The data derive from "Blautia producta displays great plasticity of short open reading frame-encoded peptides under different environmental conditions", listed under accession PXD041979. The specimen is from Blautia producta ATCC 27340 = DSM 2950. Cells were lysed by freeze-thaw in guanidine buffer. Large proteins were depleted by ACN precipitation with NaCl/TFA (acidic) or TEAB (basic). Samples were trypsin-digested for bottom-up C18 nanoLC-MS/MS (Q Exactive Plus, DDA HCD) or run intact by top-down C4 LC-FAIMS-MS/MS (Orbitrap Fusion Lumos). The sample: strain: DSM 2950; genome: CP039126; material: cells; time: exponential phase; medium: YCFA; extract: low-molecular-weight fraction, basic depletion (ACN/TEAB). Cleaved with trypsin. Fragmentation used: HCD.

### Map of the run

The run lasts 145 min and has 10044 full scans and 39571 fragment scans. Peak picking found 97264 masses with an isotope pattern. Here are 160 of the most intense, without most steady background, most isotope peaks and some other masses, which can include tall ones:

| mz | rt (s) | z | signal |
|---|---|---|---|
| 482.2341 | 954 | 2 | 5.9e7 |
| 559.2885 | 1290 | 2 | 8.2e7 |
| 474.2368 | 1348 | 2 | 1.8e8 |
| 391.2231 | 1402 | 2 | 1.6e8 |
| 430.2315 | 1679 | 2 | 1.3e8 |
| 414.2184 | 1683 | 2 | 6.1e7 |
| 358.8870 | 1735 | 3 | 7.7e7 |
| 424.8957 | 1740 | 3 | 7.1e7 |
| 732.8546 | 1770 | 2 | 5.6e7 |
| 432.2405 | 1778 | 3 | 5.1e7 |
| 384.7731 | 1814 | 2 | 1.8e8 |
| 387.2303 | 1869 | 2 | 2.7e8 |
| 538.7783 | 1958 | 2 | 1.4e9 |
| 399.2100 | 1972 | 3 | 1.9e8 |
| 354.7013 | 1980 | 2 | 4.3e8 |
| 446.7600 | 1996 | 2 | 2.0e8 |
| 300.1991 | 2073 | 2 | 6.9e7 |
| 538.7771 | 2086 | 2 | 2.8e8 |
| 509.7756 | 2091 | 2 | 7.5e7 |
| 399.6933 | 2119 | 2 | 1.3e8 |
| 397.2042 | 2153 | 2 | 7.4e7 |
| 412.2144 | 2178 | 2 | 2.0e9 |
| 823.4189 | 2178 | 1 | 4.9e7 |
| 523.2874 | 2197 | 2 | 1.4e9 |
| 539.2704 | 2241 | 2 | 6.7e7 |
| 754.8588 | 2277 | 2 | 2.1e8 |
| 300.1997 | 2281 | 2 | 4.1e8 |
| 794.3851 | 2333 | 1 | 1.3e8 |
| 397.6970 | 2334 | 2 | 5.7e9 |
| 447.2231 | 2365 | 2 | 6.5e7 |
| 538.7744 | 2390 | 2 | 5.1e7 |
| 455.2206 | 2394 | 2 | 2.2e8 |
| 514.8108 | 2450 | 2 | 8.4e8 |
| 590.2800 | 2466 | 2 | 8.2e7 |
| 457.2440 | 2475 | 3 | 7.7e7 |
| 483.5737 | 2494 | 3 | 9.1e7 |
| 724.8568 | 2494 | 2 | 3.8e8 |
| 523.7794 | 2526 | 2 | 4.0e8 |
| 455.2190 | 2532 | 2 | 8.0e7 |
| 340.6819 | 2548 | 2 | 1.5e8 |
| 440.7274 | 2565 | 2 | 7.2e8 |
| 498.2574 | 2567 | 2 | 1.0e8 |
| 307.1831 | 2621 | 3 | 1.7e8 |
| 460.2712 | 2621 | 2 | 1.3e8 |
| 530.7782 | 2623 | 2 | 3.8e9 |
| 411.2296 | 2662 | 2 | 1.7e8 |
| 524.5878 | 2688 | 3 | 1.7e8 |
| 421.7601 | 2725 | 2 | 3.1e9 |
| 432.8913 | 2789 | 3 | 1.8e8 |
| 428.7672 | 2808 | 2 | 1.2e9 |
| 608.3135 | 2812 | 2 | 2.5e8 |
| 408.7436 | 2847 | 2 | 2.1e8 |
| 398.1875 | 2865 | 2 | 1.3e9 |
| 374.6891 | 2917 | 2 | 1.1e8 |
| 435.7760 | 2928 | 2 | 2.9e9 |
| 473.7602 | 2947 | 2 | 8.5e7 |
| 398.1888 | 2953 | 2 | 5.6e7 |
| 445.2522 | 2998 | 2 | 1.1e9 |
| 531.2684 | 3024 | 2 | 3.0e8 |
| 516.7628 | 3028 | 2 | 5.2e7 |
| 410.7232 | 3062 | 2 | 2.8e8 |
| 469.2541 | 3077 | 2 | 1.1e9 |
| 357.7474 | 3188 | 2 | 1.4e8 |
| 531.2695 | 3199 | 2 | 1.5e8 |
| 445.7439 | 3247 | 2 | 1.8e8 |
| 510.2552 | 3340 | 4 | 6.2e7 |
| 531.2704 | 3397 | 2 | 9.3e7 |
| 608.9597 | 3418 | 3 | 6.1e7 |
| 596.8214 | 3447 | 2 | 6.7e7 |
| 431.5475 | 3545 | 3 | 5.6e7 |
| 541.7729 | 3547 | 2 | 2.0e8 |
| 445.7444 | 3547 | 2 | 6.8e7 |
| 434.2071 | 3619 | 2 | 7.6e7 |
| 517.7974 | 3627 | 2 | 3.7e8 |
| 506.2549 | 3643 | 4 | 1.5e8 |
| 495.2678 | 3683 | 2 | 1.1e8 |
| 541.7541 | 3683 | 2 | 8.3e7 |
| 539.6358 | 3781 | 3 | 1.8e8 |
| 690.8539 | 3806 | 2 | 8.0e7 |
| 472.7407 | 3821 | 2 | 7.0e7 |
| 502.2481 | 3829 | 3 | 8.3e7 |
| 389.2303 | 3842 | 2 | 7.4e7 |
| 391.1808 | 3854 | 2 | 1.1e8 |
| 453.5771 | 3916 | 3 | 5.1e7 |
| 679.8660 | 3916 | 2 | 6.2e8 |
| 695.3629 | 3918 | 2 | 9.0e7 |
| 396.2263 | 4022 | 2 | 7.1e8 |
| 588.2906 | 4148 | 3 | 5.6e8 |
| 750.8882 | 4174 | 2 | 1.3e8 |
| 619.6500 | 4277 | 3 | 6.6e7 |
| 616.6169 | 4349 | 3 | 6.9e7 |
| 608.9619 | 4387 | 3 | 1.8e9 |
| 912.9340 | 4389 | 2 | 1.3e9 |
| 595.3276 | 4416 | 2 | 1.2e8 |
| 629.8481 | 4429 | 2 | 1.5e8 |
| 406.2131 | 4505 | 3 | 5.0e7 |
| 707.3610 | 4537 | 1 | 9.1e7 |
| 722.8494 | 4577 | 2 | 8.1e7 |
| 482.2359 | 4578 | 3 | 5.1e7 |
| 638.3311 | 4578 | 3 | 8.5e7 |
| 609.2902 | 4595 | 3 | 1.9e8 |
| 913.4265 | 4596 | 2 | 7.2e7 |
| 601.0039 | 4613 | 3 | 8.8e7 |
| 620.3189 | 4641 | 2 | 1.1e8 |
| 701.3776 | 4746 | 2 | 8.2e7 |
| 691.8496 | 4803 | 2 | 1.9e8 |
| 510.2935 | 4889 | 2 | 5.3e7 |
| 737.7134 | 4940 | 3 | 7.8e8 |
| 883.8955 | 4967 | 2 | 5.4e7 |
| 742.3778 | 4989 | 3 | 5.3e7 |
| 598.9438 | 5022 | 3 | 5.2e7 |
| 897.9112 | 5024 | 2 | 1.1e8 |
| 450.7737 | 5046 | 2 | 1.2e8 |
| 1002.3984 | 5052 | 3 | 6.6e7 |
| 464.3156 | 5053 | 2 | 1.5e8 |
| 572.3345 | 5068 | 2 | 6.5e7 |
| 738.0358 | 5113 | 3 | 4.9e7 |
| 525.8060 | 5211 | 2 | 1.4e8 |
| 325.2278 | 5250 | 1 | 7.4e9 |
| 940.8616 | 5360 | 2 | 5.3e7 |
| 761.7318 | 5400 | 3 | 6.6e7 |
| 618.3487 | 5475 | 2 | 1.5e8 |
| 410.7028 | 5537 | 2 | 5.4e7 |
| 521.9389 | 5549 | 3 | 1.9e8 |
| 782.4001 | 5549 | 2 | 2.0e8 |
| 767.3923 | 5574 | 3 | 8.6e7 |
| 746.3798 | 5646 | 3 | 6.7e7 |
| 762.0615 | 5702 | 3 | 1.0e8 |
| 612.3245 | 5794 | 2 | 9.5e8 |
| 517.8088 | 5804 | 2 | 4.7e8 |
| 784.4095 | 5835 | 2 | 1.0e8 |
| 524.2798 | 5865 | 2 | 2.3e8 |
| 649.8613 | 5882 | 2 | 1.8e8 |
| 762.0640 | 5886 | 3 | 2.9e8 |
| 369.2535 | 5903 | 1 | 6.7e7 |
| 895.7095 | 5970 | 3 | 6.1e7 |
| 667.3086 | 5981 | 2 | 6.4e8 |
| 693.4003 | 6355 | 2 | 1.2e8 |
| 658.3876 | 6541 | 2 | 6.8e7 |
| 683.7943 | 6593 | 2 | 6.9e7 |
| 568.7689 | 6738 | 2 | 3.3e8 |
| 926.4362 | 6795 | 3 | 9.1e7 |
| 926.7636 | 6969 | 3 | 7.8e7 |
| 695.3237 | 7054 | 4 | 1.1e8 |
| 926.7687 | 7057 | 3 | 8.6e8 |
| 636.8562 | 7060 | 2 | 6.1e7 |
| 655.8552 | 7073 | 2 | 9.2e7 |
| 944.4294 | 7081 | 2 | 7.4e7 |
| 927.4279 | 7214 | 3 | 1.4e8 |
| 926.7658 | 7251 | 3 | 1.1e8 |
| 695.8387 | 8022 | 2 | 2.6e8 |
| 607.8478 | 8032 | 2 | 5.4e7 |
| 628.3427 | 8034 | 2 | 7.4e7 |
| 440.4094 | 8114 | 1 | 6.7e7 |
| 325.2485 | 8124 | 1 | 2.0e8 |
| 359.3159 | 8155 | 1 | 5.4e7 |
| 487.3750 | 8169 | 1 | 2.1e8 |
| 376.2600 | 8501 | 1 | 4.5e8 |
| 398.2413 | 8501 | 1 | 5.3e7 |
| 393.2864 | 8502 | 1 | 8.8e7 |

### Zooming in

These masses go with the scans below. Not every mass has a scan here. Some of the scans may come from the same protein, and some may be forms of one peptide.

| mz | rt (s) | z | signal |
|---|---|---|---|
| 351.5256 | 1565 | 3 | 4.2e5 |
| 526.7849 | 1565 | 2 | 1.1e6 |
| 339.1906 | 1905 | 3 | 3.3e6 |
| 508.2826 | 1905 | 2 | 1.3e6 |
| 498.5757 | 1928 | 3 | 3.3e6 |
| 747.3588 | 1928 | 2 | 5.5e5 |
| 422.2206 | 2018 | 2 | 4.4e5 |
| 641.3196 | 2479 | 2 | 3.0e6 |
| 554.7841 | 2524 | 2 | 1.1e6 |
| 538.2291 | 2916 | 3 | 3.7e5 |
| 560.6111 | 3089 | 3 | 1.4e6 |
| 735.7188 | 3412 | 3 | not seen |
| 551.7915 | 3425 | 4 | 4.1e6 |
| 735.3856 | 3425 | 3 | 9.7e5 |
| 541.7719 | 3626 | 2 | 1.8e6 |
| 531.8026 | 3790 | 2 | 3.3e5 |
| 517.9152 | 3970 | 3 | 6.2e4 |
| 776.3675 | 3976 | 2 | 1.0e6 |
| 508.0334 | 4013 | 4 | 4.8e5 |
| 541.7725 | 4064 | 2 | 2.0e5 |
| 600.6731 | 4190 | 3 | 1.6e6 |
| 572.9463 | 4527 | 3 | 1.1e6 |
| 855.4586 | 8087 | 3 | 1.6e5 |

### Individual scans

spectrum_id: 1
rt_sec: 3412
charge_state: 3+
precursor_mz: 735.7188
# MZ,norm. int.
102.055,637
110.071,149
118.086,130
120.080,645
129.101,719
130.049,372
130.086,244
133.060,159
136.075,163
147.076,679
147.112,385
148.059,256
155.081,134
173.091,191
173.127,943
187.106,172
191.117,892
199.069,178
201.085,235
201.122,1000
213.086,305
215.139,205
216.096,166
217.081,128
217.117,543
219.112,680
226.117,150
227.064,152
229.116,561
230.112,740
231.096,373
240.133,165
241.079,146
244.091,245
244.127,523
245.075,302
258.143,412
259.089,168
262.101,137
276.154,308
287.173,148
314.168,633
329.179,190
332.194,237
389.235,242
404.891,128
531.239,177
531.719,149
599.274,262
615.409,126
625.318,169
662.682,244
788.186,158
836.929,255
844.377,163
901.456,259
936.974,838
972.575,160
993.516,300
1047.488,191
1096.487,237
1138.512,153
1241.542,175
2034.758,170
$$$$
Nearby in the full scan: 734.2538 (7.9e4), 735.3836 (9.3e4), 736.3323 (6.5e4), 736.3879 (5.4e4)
Proposed peptide: AFIAEKEEENADKNIIIEK isolated at M+1 (99%)
Annotated peaks: 147.112 = y1, 276.154 = y2, 389.235 = y3, 615.409 = y5, 972.575 = y8, 836.929 = y14++, 901.456 = y15++, 936.974 = y16++, 993.516 = y17++, 662.682 = y17+++, 219.112 = b2, 332.194 = b3, 1047.488 = b9, 129.101 = y1-H2O, 130.086 = y1-NH3, 258.143 = y2-H2O, 191.117 = a2, 314.168 = int IAE, 329.179 = int AEK, 102.055 = immonium E, 120.080 = immonium F

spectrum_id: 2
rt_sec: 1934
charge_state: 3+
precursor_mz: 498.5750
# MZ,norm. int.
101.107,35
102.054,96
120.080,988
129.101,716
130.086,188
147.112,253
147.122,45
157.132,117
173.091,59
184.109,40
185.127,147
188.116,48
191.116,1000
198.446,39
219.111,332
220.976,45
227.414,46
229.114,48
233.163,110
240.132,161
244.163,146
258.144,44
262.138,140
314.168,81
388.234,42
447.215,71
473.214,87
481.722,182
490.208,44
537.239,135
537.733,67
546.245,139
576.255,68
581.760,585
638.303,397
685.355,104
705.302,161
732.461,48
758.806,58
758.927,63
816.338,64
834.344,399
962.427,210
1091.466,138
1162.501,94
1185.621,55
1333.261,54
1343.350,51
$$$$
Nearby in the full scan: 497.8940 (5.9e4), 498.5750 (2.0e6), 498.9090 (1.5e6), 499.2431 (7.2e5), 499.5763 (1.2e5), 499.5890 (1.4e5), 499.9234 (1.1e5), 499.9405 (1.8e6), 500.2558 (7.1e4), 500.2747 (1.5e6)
Proposed peptide: AFIAEKEEENADK (99%)
Annotated peaks: 147.112 = y1, 262.138 = y2, 447.215 = y4, 576.255 = y5, 705.302 = y6, 834.344 = y7, 962.427 = y8, 481.722 = y8++, 1091.466 = y9, 546.245 = y9++, 1162.501 = y10, 581.760 = y10++, 638.303 = y11++, 219.111 = b2, 129.101 = y1-H2O, 130.086 = y1-NH3, 816.338 = y7-H2O, 473.214 = y8-NH3++, 537.239 = y9-H2O++, 537.733 = y9-NH3++, 191.116 = a2, 157.132 = int IA-CO, 185.127 = int IA, 240.132 = int EK-H2O, 258.144 = int EK, 314.168 = int IAE, 101.107 = immonium K, 102.054 = immonium E, 120.080 = immonium F

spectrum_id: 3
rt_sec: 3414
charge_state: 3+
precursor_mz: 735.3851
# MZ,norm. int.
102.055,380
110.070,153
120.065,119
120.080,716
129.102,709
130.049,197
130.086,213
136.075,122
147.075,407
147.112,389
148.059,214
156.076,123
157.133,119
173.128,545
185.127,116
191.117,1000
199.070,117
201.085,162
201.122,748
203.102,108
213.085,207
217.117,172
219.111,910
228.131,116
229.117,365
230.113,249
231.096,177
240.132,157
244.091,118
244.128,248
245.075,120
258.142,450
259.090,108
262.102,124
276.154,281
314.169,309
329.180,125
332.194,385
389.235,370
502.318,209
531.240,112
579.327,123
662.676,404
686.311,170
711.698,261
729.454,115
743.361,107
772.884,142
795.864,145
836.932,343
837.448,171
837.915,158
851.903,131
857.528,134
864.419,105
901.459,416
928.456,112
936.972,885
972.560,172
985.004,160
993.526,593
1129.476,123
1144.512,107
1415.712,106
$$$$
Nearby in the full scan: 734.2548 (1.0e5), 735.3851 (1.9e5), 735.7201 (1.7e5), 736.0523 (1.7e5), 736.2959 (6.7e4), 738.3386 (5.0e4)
Relative to scan 2, this peptide measures about 710.43 Da heavier. The peaks in common include scan 2's b2 and y1. Moved by the same mass, divided by the ion's charge: scan 2's y2 to 972.560 (y8 here), y6 to 1415.712 (y12 here), y8++ to 836.932 (y14++ here), y9++ to 901.459 (y15++ here), y10++ to 936.972 (y16++ here).
Proposed peptide: AFIAEKEEENADKNIIIEK (99%)
Annotated peaks: 147.112 = y1, 276.154 = y2, 389.235 = y3, 502.318 = y4, 729.454 = y6, 857.528 = y7, 972.560 = y8, 579.327 = y10++, 1415.712 = y12, 772.884 = y13++, 836.932 = y14++, 901.459 = y15++, 936.972 = y16++, 993.526 = y17++, 662.676 = y17+++, 711.698 = y18+++, 219.111 = b2, 332.194 = b3, 851.903 = b15++, 129.102 = y1-H2O, 130.086 = y1-NH3, 258.142 = y2-H2O, 928.456 = y16-NH3++, 985.004 = y17-NH3++, 1144.512 = b10-NH3, 191.117 = a2, 157.133 = int IA-CO, 185.127 = int IA, 201.085 = int AE, 228.131 = int NI, 231.096 = int EE-CO, 244.091 = int EN, 244.128 = int DK, 259.090 = int EE, 314.169 = int IAE, 329.180 = int AEK, 102.055 = immonium E, 120.080 = immonium F

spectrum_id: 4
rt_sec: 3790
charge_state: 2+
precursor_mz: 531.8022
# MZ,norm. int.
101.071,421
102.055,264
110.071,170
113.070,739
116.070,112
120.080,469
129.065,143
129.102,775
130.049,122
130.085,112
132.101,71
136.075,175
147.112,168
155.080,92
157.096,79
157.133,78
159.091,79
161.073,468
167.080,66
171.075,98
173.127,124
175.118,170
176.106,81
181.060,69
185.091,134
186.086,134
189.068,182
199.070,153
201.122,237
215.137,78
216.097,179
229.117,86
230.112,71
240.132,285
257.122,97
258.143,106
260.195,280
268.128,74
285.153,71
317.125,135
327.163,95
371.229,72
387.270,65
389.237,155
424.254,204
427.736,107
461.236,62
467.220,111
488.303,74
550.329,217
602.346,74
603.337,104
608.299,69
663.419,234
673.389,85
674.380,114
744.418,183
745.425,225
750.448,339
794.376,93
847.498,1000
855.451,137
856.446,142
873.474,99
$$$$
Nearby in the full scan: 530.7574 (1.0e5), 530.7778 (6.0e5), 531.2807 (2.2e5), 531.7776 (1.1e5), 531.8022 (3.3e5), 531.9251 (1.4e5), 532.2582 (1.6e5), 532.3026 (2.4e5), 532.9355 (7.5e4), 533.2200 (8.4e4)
Proposed peptide: TNPSLYVLR (99%)
Annotated peaks: 175.118 = y1, 387.270 = y3, 550.329 = y4, 663.419 = y5, 750.448 = y6, 847.498 = y7, 424.254 = y7++, 216.097 = b2, 199.070 = b2-NH3, 285.153 = a3, 461.236 = int PSLY, 673.389 = int PSLYVL, 136.075 = immonium Y

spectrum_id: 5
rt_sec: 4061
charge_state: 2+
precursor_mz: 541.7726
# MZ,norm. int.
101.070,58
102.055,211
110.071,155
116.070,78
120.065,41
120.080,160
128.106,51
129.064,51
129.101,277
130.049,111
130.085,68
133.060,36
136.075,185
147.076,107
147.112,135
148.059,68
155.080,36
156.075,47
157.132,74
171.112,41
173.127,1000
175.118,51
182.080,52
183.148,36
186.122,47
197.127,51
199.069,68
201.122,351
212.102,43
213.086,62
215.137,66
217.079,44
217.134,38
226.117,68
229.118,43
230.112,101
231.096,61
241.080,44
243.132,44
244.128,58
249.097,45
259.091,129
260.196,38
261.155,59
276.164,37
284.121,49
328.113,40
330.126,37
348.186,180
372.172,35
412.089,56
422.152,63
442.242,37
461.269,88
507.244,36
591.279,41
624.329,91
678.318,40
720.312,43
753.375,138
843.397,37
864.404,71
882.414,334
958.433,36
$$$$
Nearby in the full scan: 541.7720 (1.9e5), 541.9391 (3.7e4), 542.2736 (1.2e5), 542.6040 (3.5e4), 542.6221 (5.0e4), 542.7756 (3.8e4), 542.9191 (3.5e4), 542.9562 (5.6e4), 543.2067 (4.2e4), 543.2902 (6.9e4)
Proposed peptide: SIEEYLSNK (99%)
Annotated peaks: 147.112 = y1, 261.155 = y2, 348.186 = y3, 461.269 = y4, 624.329 = y5, 753.375 = y6, 882.414 = y7, 201.122 = b2, 129.101 = y1-H2O, 130.085 = y1-NH3, 244.128 = y2-NH3, 864.404 = y7-H2O, 173.127 = a2, 215.137 = int IE-CO, 231.096 = int EE-CO, 241.080 = int EE-H2O, 243.132 = int IE, 259.091 = int EE, 372.172 = int IEE, 422.152 = int EEY, 102.055 = immonium E, 136.075 = immonium Y

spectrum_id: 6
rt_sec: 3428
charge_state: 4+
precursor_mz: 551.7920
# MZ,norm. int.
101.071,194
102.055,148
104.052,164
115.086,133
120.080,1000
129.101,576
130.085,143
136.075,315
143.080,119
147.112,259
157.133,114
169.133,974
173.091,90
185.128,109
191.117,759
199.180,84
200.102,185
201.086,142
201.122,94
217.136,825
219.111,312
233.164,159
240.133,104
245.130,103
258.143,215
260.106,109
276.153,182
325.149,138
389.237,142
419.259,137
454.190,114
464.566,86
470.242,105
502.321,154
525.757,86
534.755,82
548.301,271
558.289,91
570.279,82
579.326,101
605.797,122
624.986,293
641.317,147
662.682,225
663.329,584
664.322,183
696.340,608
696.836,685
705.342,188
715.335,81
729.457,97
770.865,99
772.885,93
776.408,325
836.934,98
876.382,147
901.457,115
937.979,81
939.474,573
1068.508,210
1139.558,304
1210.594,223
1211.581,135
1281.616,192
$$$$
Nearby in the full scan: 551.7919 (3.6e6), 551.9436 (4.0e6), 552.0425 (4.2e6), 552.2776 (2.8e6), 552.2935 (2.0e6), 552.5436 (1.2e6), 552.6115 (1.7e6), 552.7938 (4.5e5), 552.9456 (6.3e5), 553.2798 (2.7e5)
Same neutral mass as scan 3, in a different charge state and at about the same time. Recurring here: scan 3's y2, y3, y4, y10++, y13++, y14++, y15++ and y17+++.
Proposed peptide: AFIAEKEEENADKNIIIEK (99%)
Annotated peaks: 147.112 = y1, 276.153 = y2, 389.237 = y3, 502.321 = y4, 579.326 = y10++, 772.885 = y13++, 836.934 = y14++, 558.289 = y14+++, 901.457 = y15++, 624.986 = y16+++, 662.682 = y17+++, 219.111 = b2, 129.101 = y1-H2O, 130.085 = y1-NH3, 258.143 = y2-H2O, 191.117 = a2, 102.055 = immonium E, 120.080 = immonium F
Probable co-eluting peptide: LMQAAAEYLDESGKK, charge 3, m/z 551.94; its peaks: 245.130 = b2, 419.259 = y4, 548.301 = y5, 663.329 = y6, 715.335 = b7, 776.408 = y7, 939.474 = y8, 1068.508 = y9, 1139.558 = y10, 1210.594 = y11, 1281.616 = y12

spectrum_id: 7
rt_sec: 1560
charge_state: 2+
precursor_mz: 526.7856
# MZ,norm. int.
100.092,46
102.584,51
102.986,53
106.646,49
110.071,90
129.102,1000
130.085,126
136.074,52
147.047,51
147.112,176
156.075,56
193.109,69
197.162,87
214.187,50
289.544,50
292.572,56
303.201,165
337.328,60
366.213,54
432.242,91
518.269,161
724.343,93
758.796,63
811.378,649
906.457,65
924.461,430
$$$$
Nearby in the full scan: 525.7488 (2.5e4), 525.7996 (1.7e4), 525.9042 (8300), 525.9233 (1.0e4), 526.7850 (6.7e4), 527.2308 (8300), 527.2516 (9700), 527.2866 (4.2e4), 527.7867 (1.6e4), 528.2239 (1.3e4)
Proposed peptide: KLSYEEGVK (99%)
Annotated peaks: 147.112 = y1, 303.201 = y3, 432.242 = y4, 724.343 = y6, 811.378 = y7, 924.461 = y8, 906.457 = b8, 129.102 = y1-H2O, 130.085 = y1-NH3, 214.187 = a2, 518.269 = p-NH3++, 136.074 = immonium Y

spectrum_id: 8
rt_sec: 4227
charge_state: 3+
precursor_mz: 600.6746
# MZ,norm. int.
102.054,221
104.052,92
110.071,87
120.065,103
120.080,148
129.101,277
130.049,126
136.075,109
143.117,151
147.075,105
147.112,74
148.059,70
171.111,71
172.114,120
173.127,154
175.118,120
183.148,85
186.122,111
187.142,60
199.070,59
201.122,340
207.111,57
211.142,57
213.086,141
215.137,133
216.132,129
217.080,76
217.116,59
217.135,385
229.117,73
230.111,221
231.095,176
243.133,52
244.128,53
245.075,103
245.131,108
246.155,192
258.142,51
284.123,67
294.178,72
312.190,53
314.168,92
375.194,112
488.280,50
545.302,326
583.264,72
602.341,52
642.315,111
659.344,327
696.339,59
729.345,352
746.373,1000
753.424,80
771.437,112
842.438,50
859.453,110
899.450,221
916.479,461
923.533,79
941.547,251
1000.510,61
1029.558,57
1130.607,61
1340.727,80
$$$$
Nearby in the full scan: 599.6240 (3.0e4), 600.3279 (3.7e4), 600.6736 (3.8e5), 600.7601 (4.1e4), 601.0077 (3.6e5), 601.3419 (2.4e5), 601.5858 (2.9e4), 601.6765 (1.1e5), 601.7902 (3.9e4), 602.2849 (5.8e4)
Proposed peptide: MISKPITIGISNGLEAR (99%)
Annotated peaks: 175.118 = y1, 246.155 = y2, 375.194 = y3, 488.280 = y4, 545.302 = y5, 659.344 = y6, 746.373 = y7, 859.453 = y8, 916.479 = y9, 1029.558 = y10, 1130.607 = y11, 1340.727 = y13, 245.131 = b2, 771.437 = b7, 941.547 = b9, 642.315 = y6-NH3, 729.345 = y7-NH3, 842.438 = y8-NH3, 899.450 = y9-NH3, 753.424 = b7-H2O, 923.533 = b9-H2O, 217.135 = a2, 143.117 = int IG-CO, 171.111 = int IG, 173.127 = int IS-CO, 183.148 = int PI-CO, 187.142 = int IT-CO, 201.122 = int IS, 211.142 = int PI, 215.137 = int IT, 216.132 = int SK, 243.133 = int LE, 258.142 = int GIS, 294.178 = int PIT-H2O, 312.190 = int PIT, 314.168 = int LEA, 102.054 = immonium E, 104.052 = immonium M

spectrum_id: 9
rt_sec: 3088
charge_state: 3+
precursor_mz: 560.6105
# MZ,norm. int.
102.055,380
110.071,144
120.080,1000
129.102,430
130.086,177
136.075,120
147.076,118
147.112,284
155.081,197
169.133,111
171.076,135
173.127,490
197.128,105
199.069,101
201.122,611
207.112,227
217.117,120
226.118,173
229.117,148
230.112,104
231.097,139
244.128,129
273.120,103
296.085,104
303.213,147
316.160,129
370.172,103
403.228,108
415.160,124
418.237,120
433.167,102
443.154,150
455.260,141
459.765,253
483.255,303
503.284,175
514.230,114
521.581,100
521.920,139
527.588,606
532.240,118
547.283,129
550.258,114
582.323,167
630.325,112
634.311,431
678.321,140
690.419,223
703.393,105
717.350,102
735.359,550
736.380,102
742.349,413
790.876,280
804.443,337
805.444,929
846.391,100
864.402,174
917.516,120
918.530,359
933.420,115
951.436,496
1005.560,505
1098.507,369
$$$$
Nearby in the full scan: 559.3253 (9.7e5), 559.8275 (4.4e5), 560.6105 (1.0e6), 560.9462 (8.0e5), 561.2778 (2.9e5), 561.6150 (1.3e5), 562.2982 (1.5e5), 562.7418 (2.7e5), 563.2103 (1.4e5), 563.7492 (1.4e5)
Proposed peptide: VPGASGIFSETSEDRK (99%)
Annotated peaks: 147.112 = y1, 303.213 = y2, 418.237 = y3, 547.283 = y4, 634.311 = y5, 735.359 = y6, 864.402 = y7, 951.436 = y8, 1098.507 = y9, 678.321 = y12++, 742.349 = y14++, 790.876 = y15++, 527.588 = y15+++, 197.128 = b2, 582.323 = b7, 129.102 = y1-H2O, 130.086 = y1-NH3, 717.350 = y6-H2O, 846.391 = y7-H2O, 933.420 = y8-H2O, 169.133 = a2, 226.118 = int PGA, 273.120 = int GASG, 370.172 = int PGASG, 483.255 = int PGASGI, 102.055 = immonium E, 120.080 = immonium F

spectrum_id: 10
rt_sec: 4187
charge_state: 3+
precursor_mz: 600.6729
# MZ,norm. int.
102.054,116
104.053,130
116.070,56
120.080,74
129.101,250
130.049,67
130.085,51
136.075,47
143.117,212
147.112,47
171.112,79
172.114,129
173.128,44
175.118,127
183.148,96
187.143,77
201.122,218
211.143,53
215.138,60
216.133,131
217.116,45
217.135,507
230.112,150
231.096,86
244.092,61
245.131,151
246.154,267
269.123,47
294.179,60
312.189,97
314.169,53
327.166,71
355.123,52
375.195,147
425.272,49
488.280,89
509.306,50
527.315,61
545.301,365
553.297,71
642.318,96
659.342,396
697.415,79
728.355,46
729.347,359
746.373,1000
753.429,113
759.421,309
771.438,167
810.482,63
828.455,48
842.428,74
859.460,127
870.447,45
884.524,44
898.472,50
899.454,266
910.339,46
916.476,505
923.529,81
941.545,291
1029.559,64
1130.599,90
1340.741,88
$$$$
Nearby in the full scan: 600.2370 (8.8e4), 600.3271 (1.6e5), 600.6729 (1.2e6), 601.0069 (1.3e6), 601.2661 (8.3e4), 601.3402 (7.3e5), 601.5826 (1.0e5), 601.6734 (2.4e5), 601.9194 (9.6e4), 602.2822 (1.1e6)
Same precursor as scan 8. Shared peaks include that scan's y5, y6, y7, y8, y9, y10, y11 and y13.
Proposed peptide: MISKPITIGISNGLEAR (99%)
Annotated peaks: 175.118 = y1, 246.154 = y2, 375.195 = y3, 488.280 = y4, 545.301 = y5, 659.342 = y6, 746.373 = y7, 859.460 = y8, 916.476 = y9, 1029.559 = y10, 1130.599 = y11, 1340.741 = y13, 245.131 = b2, 771.438 = b7, 884.524 = b8, 941.545 = b9, 642.318 = y6-NH3, 728.355 = y7-H2O, 729.347 = y7-NH3, 842.428 = y8-NH3, 898.472 = y9-H2O, 899.454 = y9-NH3, 753.429 = b7-H2O, 923.529 = b9-H2O, 217.135 = a2, 143.117 = int IG-CO, 171.112 = int IG, 173.128 = int IS-CO, 183.148 = int PI-CO, 187.143 = int IT-CO, 201.122 = int IS, 211.143 = int PI, 215.138 = int IT, 216.133 = int SK, 294.179 = int PIT-H2O, 312.189 = int PIT, 314.169 = int LEA, 425.272 = int PITI, 102.054 = immonium E, 104.053 = immonium M

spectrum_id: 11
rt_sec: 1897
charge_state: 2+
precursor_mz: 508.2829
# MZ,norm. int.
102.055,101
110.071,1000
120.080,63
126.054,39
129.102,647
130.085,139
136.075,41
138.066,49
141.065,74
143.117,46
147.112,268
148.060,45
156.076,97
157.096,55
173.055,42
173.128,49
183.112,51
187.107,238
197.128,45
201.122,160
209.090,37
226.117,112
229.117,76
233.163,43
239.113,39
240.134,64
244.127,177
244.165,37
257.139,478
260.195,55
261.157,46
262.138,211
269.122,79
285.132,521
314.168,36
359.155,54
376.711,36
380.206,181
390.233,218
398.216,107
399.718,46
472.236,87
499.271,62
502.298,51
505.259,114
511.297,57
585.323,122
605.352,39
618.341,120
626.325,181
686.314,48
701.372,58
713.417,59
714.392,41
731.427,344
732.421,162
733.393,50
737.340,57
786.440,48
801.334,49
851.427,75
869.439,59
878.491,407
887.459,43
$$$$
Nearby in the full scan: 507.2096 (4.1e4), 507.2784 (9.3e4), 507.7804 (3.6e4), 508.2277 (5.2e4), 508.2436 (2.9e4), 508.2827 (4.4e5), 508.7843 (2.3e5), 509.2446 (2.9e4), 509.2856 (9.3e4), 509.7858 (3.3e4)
Proposed peptide: HFLLDKDK (99%)
Annotated peaks: 147.112 = y1, 262.138 = y2, 390.233 = y3, 505.259 = y4, 618.341 = y5, 731.427 = y6, 878.491 = y7, 285.132 = b2, 398.216 = b3, 511.297 = b4, 626.325 = b5, 869.439 = b7, 129.102 = y1-H2O, 130.085 = y1-NH3, 244.127 = y2-H2O, 713.417 = y6-H2O, 714.392 = y6-NH3, 380.206 = b3-H2O, 851.427 = b7-H2O, 257.139 = a2, 499.271 = p-H2O++, 201.122 = int LD-CO, 229.117 = int LD, 233.163 = int FL-CO, 261.157 = int FL, 359.155 = int DKD, 472.236 = int LDKD, 110.071 = immonium H, 120.080 = immonium F

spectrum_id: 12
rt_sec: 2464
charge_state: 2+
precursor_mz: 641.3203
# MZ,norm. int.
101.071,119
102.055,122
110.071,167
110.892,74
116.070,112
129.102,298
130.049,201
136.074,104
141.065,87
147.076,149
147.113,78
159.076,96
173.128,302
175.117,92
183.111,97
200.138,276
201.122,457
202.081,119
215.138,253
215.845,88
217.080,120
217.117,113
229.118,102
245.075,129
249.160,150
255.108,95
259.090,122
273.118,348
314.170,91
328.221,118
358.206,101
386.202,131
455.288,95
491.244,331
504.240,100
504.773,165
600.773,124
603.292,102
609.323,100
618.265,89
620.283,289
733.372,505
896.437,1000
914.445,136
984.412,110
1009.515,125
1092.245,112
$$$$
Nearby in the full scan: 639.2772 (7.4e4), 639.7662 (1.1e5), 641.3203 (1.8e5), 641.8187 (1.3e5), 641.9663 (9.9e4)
Proposed peptide: ASNIYLESQEK (99%)
Annotated peaks: 147.113 = y1, 491.244 = y4, 620.283 = y5, 733.372 = y6, 896.437 = y7, 1009.515 = y8, 159.076 = b2, 273.118 = b3, 386.202 = b4, 129.102 = y1-H2O, 141.065 = b2-H2O, 255.108 = b3-H2O, 358.206 = a4, 101.071 = immonium Q, 102.055 = immonium E, 136.074 = immonium Y

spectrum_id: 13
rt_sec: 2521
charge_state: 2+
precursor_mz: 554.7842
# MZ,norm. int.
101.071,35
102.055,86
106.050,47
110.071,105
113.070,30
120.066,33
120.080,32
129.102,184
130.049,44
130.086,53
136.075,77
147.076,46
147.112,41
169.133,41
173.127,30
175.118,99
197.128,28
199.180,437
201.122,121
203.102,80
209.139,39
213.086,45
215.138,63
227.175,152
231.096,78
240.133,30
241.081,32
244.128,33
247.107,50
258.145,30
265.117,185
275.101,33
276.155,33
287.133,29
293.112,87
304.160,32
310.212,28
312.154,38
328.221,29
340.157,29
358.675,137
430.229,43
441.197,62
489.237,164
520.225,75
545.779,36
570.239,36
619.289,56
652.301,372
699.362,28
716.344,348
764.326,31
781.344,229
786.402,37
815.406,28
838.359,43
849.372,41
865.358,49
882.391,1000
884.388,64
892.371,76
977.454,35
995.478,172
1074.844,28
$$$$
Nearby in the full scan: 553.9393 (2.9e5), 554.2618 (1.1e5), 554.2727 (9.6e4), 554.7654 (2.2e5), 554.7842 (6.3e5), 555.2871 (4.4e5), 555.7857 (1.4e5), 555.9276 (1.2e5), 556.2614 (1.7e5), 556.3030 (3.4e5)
Proposed peptide: ILTEYNAER (99%)
Annotated peaks: 175.118 = y1, 304.160 = y2, 489.237 = y4, 652.301 = y5, 781.344 = y6, 882.391 = y7, 995.478 = y8, 227.175 = b2, 328.221 = b3, 287.133 = y2-NH3, 865.358 = y7-NH3, 310.212 = b3-H2O, 199.180 = a2, 545.779 = p-H2O++, 197.128 = int LT-H2O, 203.102 = int TE-CO, 213.086 = int TE-H2O, 215.138 = int LT, 231.096 = int TE, 265.117 = int EY-CO, 275.101 = int EY-H2O, 293.112 = int EY, 102.055 = immonium E, 136.075 = immonium Y

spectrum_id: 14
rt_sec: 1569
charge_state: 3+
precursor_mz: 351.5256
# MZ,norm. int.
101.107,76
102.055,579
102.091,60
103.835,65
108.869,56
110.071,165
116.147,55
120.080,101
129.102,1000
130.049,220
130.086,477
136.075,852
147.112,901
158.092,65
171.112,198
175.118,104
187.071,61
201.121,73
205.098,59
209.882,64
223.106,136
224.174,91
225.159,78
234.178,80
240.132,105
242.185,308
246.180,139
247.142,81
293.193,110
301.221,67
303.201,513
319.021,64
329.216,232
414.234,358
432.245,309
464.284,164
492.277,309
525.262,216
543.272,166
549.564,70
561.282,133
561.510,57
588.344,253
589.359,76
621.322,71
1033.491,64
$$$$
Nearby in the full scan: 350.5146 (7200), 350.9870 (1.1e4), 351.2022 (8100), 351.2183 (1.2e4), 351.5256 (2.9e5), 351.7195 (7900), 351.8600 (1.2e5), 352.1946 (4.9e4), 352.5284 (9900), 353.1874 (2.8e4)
The same neutral mass as scan 7, at another charge and at about the same time. The peaks in common include scan 7's y1, y3 and y4.
Proposed peptide: KLSYEEGVK (99%)
Annotated peaks: 147.112 = y1, 246.180 = y2, 303.201 = y3, 432.245 = y4, 561.282 = y5, 242.185 = b2, 329.216 = b3, 492.277 = b4, 621.322 = b5, 129.102 = y1-H2O, 130.086 = y1-NH3, 414.234 = y4-H2O, 543.272 = y5-H2O, 224.174 = b2-H2O, 225.159 = b2-NH3, 101.107 = a1, 301.221 = a3, 464.284 = a4, 187.071 = int EG, 201.121 = int LS, 102.055 = immonium E, 136.075 = immonium Y

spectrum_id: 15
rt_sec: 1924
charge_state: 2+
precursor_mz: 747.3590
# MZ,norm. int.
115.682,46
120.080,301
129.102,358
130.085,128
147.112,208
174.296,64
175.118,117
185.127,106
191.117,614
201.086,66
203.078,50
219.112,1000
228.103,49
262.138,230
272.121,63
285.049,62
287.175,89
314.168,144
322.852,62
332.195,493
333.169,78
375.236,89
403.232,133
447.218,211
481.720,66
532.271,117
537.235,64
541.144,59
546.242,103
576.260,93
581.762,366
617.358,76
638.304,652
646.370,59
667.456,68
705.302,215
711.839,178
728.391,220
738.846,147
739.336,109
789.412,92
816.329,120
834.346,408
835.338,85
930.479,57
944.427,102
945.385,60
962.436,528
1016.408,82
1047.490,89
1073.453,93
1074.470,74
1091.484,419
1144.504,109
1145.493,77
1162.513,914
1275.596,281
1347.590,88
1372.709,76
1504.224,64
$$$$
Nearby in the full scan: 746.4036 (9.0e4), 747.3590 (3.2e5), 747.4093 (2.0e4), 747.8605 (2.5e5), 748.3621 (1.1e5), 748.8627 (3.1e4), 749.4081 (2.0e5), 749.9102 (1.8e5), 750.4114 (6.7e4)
The same neutral mass as scan 2, at another charge and at about the same time. Recurring here: scan 2's y7, y8, y8++, y9, y9++, y10, y10++ and y11++.
Proposed peptide: AFIAEKEEENADK (99%)
Annotated peaks: 147.112 = y1, 262.138 = y2, 447.218 = y4, 576.260 = y5, 705.302 = y6, 834.346 = y7, 962.436 = y8, 481.720 = y8++, 1091.484 = y9, 546.242 = y9++, 1162.513 = y10, 581.762 = y10++, 1275.596 = y11, 638.304 = y11++, 711.839 = y12++, 219.112 = b2, 332.195 = b3, 403.232 = b4, 532.271 = b5, 789.412 = b7, 1047.490 = b9, 1347.590 = b12, 129.102 = y1-H2O, 130.085 = y1-NH3, 816.329 = y7-H2O, 944.427 = y8-H2O, 537.235 = y9-H2O++, 1145.493 = y10-NH3, 1144.504 = b10-NH3, 191.117 = a2, 375.236 = a4, 738.846 = p-NH3++, 185.127 = int IA, 201.086 = int AE, 314.168 = int IAE, 120.080 = immonium F

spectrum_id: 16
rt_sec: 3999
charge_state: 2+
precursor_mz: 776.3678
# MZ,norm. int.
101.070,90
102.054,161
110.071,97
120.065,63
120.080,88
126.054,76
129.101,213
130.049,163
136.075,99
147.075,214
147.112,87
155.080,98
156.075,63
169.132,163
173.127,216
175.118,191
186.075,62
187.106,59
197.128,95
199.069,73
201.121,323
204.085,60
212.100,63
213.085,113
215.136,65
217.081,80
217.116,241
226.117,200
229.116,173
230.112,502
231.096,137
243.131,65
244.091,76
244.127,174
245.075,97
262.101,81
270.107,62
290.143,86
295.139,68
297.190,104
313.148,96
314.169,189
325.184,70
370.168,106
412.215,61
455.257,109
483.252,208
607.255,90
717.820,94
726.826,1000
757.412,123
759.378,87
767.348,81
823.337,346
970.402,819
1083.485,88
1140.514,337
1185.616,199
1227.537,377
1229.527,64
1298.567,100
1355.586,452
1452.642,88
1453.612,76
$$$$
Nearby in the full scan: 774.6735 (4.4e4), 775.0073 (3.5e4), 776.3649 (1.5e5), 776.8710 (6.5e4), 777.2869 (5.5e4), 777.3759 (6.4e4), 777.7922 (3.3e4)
Against scan 9, this peptide measures about 128.09 Da lighter. The peaks in common include scan 9's b2. Shifted by that mass, divided by the ion's charge: scan 9's y2 to 175.118 (y1 here), y3 to 290.143 (y2 here), y8 to 823.337 (y7 here), y9 to 970.402 (y8 here), y15++ to 726.826 (y14++ here).
Proposed peptide: VPGASGIFSETSEDR (99%)
Annotated peaks: 175.118 = y1, 290.143 = y2, 607.255 = y5, 823.337 = y7, 970.402 = y8, 1083.485 = y9, 1140.514 = y10, 1227.537 = y11, 1298.567 = y12, 1355.586 = y13, 1452.642 = y14, 726.826 = y14++, 197.128 = b2, 325.184 = b4, 412.215 = b5, 717.820 = y14-H2O++, 169.132 = a2, 297.190 = a4, 767.348 = p-H2O++, 155.080 = int PG, 199.069 = int SE-H2O, 213.085 = int ET-H2O, 217.081 = int SE, 226.117 = int PGA, 231.096 = int ET, 245.075 = int ED, 313.148 = int PGAS, 370.168 = int PGASG, 483.252 = int PGASGI, 102.054 = immonium E, 120.080 = immonium F

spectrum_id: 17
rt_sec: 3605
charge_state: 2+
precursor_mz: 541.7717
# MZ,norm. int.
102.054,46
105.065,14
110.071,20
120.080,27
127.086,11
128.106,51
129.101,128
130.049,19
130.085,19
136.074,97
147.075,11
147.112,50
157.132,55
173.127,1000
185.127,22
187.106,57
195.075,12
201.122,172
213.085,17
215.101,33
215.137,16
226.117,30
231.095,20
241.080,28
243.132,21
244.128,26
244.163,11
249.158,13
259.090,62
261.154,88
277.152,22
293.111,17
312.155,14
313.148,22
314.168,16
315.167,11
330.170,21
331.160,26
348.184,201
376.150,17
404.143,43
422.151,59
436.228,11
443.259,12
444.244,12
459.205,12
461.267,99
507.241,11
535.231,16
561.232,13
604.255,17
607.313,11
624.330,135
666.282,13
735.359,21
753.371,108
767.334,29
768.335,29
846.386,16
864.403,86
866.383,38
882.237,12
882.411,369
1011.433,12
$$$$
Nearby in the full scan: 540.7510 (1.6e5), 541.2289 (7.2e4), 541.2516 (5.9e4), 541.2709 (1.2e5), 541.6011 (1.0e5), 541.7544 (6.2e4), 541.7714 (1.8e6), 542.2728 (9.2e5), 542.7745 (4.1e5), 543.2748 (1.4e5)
Same precursor as scan 5, but 8 min earlier. Recurring here: scan 5's b2, y1, y2, y3, y4, y5, y6 and y7.
Proposed peptide: SIEEYLSNK (99%)
Annotated peaks: 147.112 = y1, 261.154 = y2, 348.184 = y3, 461.267 = y4, 624.330 = y5, 753.371 = y6, 882.411 = y7, 201.122 = b2, 459.205 = b4, 129.101 = y1-H2O, 130.085 = y1-NH3, 244.128 = y2-NH3, 331.160 = y3-NH3, 443.259 = y4-H2O, 444.244 = y4-NH3, 864.403 = y7-H2O, 312.155 = b3-H2O, 604.255 = b5-H2O, 173.127 = a2, 215.137 = int IE-CO, 231.095 = int EE-CO, 241.080 = int EE-H2O, 243.132 = int IE, 249.158 = int YL-CO, 259.090 = int EE, 277.152 = int YL, 293.111 = int EY, 404.143 = int EEY-H2O, 422.151 = int EEY, 102.054 = immonium E, 136.074 = immonium Y

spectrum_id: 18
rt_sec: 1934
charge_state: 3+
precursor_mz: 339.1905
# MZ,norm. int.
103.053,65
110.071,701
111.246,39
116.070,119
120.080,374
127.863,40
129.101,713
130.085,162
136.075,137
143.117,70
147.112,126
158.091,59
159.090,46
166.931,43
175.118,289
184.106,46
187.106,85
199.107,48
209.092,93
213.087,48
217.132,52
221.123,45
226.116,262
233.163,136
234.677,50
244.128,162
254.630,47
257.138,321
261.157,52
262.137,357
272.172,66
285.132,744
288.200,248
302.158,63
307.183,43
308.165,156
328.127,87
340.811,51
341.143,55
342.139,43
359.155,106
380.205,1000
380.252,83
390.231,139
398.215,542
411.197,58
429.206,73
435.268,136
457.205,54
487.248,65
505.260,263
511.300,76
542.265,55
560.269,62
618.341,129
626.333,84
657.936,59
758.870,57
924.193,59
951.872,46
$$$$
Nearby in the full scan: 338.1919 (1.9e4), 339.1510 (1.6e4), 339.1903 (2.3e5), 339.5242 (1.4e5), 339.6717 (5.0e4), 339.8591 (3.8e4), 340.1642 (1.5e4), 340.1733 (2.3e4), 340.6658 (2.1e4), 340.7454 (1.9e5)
The same neutral mass as scan 11, in a different charge state. Shared peaks include that scan's b2, b3, b4, y1, y2, y3, y4 and y5.
Proposed peptide: HFLLDKDK (99%)
Annotated peaks: 147.112 = y1, 262.137 = y2, 390.231 = y3, 505.260 = y4, 618.341 = y5, 285.132 = b2, 398.215 = b3, 511.300 = b4, 129.101 = y1-H2O, 130.085 = y1-NH3, 244.128 = y2-H2O, 187.106 = y3-NH3++, 487.248 = y4-H2O, 380.205 = b3-H2O, 257.138 = a2, 233.163 = int FL-CO, 261.157 = int FL, 359.155 = int DKD, 110.071 = immonium H, 120.080 = immonium F

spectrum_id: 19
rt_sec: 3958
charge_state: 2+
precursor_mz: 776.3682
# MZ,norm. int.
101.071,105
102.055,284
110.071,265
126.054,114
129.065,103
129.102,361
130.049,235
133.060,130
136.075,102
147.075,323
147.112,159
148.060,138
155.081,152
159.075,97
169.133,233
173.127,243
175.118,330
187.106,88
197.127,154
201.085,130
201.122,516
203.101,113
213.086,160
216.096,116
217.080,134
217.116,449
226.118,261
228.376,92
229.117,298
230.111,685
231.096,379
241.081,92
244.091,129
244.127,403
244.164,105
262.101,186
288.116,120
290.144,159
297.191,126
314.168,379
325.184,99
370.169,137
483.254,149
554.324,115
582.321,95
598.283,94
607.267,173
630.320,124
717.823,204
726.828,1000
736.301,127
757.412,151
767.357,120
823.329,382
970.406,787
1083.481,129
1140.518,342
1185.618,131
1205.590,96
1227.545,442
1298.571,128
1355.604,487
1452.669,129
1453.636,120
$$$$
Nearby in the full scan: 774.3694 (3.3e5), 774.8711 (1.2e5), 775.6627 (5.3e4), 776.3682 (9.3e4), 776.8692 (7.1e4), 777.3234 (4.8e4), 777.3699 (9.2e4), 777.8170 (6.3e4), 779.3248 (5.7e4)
Same precursor as scan 16. Recurring here: scan 16's y8, y9, y10, y11, y12, y13, y14 and y14++.
Proposed peptide: VPGASGIFSETSEDR (99%)
Annotated peaks: 175.118 = y1, 290.144 = y2, 607.267 = y5, 736.301 = y6, 823.329 = y7, 970.406 = y8, 1083.481 = y9, 1140.518 = y10, 1227.545 = y11, 1298.571 = y12, 1355.604 = y13, 1452.669 = y14, 726.828 = y14++, 197.127 = b2, 325.184 = b4, 582.321 = b7, 717.823 = y14-H2O++, 169.133 = a2, 297.191 = a4, 554.324 = a7, 767.357 = p-H2O++, 216.096 = int GAS, 226.118 = int PGA, 370.169 = int PGASG, 483.254 = int PGASGI, 102.055 = immonium E

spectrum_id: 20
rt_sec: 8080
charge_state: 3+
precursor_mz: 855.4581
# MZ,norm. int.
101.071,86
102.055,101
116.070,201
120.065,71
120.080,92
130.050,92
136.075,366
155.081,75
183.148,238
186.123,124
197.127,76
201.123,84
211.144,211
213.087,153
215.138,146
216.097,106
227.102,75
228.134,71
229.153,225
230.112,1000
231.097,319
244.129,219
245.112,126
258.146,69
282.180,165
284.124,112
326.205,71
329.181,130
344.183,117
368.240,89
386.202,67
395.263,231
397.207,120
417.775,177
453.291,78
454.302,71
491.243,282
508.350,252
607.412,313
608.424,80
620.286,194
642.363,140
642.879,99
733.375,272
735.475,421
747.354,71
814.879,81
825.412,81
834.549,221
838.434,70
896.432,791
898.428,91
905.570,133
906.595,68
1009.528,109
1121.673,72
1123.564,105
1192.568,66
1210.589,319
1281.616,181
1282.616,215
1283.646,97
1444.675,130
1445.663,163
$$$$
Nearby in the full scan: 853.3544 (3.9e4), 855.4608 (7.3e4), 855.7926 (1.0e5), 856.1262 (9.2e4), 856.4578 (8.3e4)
Compared with scan 12, this peptide measures about 1282.73 Da heavier. The peaks in common include scan 12's y4, y5, y6, y7 and y8.
Proposed peptide: PIALLVQVASQYASNIYLESQEK (99%)
Annotated peaks: 491.243 = y4, 620.286 = y5, 733.375 = y6, 896.432 = y7, 1009.528 = y8, 1123.564 = y9, 1210.589 = y10, 1281.616 = y11, 1444.675 = y12, 211.144 = b2, 282.180 = b3, 395.263 = b4, 508.350 = b5, 607.412 = b6, 735.475 = b7, 834.549 = b8, 905.570 = b9, 258.146 = y2-H2O, 386.202 = y3-H2O, 1192.568 = y10-H2O, 183.148 = a2, 216.097 = int SQ, 228.134 = int VQ, 454.302 = int LLVQ, 101.071 = immonium Q, 102.055 = immonium E, 136.075 = immonium Y, 1282.616 = y11 isotope

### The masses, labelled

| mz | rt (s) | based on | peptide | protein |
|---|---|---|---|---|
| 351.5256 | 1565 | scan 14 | KLSYEEGVK | Rpn family recombination-promoting nuclease/putative transposase (A0ABX6J6D6) |
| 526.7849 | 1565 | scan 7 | KLSYEEGVK | Rpn family recombination-promoting nuclease/putative transposase (A0ABX6J6D6) |
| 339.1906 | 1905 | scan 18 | HFLLDKDK | Rpn family recombination-promoting nuclease/putative transposase (A0ABX6J6D6) |
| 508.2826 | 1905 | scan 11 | HFLLDKDK | Rpn family recombination-promoting nuclease/putative transposase (A0ABX6J6D6) |
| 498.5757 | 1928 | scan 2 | AFIAEKEEENADK | Rpn family recombination-promoting nuclease/putative transposase (A0ABX6J6D6) |
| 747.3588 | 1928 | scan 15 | AFIAEKEEENADK | Rpn family recombination-promoting nuclease/putative transposase (A0ABX6J6D6) |
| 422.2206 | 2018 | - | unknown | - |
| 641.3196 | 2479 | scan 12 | ASNIYLESQEK | HPr family phosphocarrier protein (A0ABX6JFW6) |
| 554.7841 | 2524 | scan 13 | ILTEYNAER | Rpn family recombination-promoting nuclease/putative transposase (A0ABX6J6D6) |
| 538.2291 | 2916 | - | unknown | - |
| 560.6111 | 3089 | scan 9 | VPGASGIFSETSEDRK | MurNAc-LAA domain-containing protein (A0ABX6J9M3) |
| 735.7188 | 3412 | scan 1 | AFIAEKEEENADKNIIIEK isolated at M+1 | Rpn family recombination-promoting nuclease/putative transposase (A0ABX6J6D6) |
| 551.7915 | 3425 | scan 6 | AFIAEKEEENADKNIIIEK | Rpn family recombination-promoting nuclease/putative transposase (A0ABX6J6D6) |
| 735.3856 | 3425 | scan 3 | AFIAEKEEENADKNIIIEK | Rpn family recombination-promoting nuclease/putative transposase (A0ABX6J6D6) |
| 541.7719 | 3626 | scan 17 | SIEEYLSNK | HPr family phosphocarrier protein (A0ABX6JFW6) |
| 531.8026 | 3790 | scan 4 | TNPSLYVLR | MurNAc-LAA domain-containing protein (A0ABX6J9M3) |
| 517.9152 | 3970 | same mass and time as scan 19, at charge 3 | VPGASGIFSETSEDR | MurNAc-LAA domain-containing protein (A0ABX6J9M3) |
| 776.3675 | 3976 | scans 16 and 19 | VPGASGIFSETSEDR | MurNAc-LAA domain-containing protein (A0ABX6J9M3) |
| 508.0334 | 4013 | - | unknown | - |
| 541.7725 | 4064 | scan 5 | SIEEYLSNK | HPr family phosphocarrier protein (A0ABX6JFW6) |
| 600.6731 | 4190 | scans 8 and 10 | MISKPITIGISNGLEAR | HPr family phosphocarrier protein (A0ABX6JFW6) |
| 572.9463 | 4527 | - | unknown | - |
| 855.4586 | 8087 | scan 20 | PIALLVQVASQYASNIYLESQEK | HPr family phosphocarrier protein (A0ABX6JFW6) |

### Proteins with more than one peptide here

- Scans 1, 2, 3, 6, 7, 11, 13, 14, 15 and 18: 5 peptides of Rpn family recombination-promoting nuclease/putative transposase (GXM18_09065, A0ABX6J6D6). These scans cover residues 237-245, 252-260, 273-291 and 295-302 of its 314 residues.
- Scans 4, 9, 16 and 19: 3 peptides of MurNAc-LAA domain-containing protein (GXM18_15145, A0ABX6J9M3). These scans cover residues 188-203 and 300-308 of its 520 residues.
- Scans 5, 8, 10, 12, 17 and 20: 4 peptides of HPr family phosphocarrier protein (GXM18_19825, A0ABX6JFW6). These scans cover residues 1-40 and 76-84 of its 84 residues.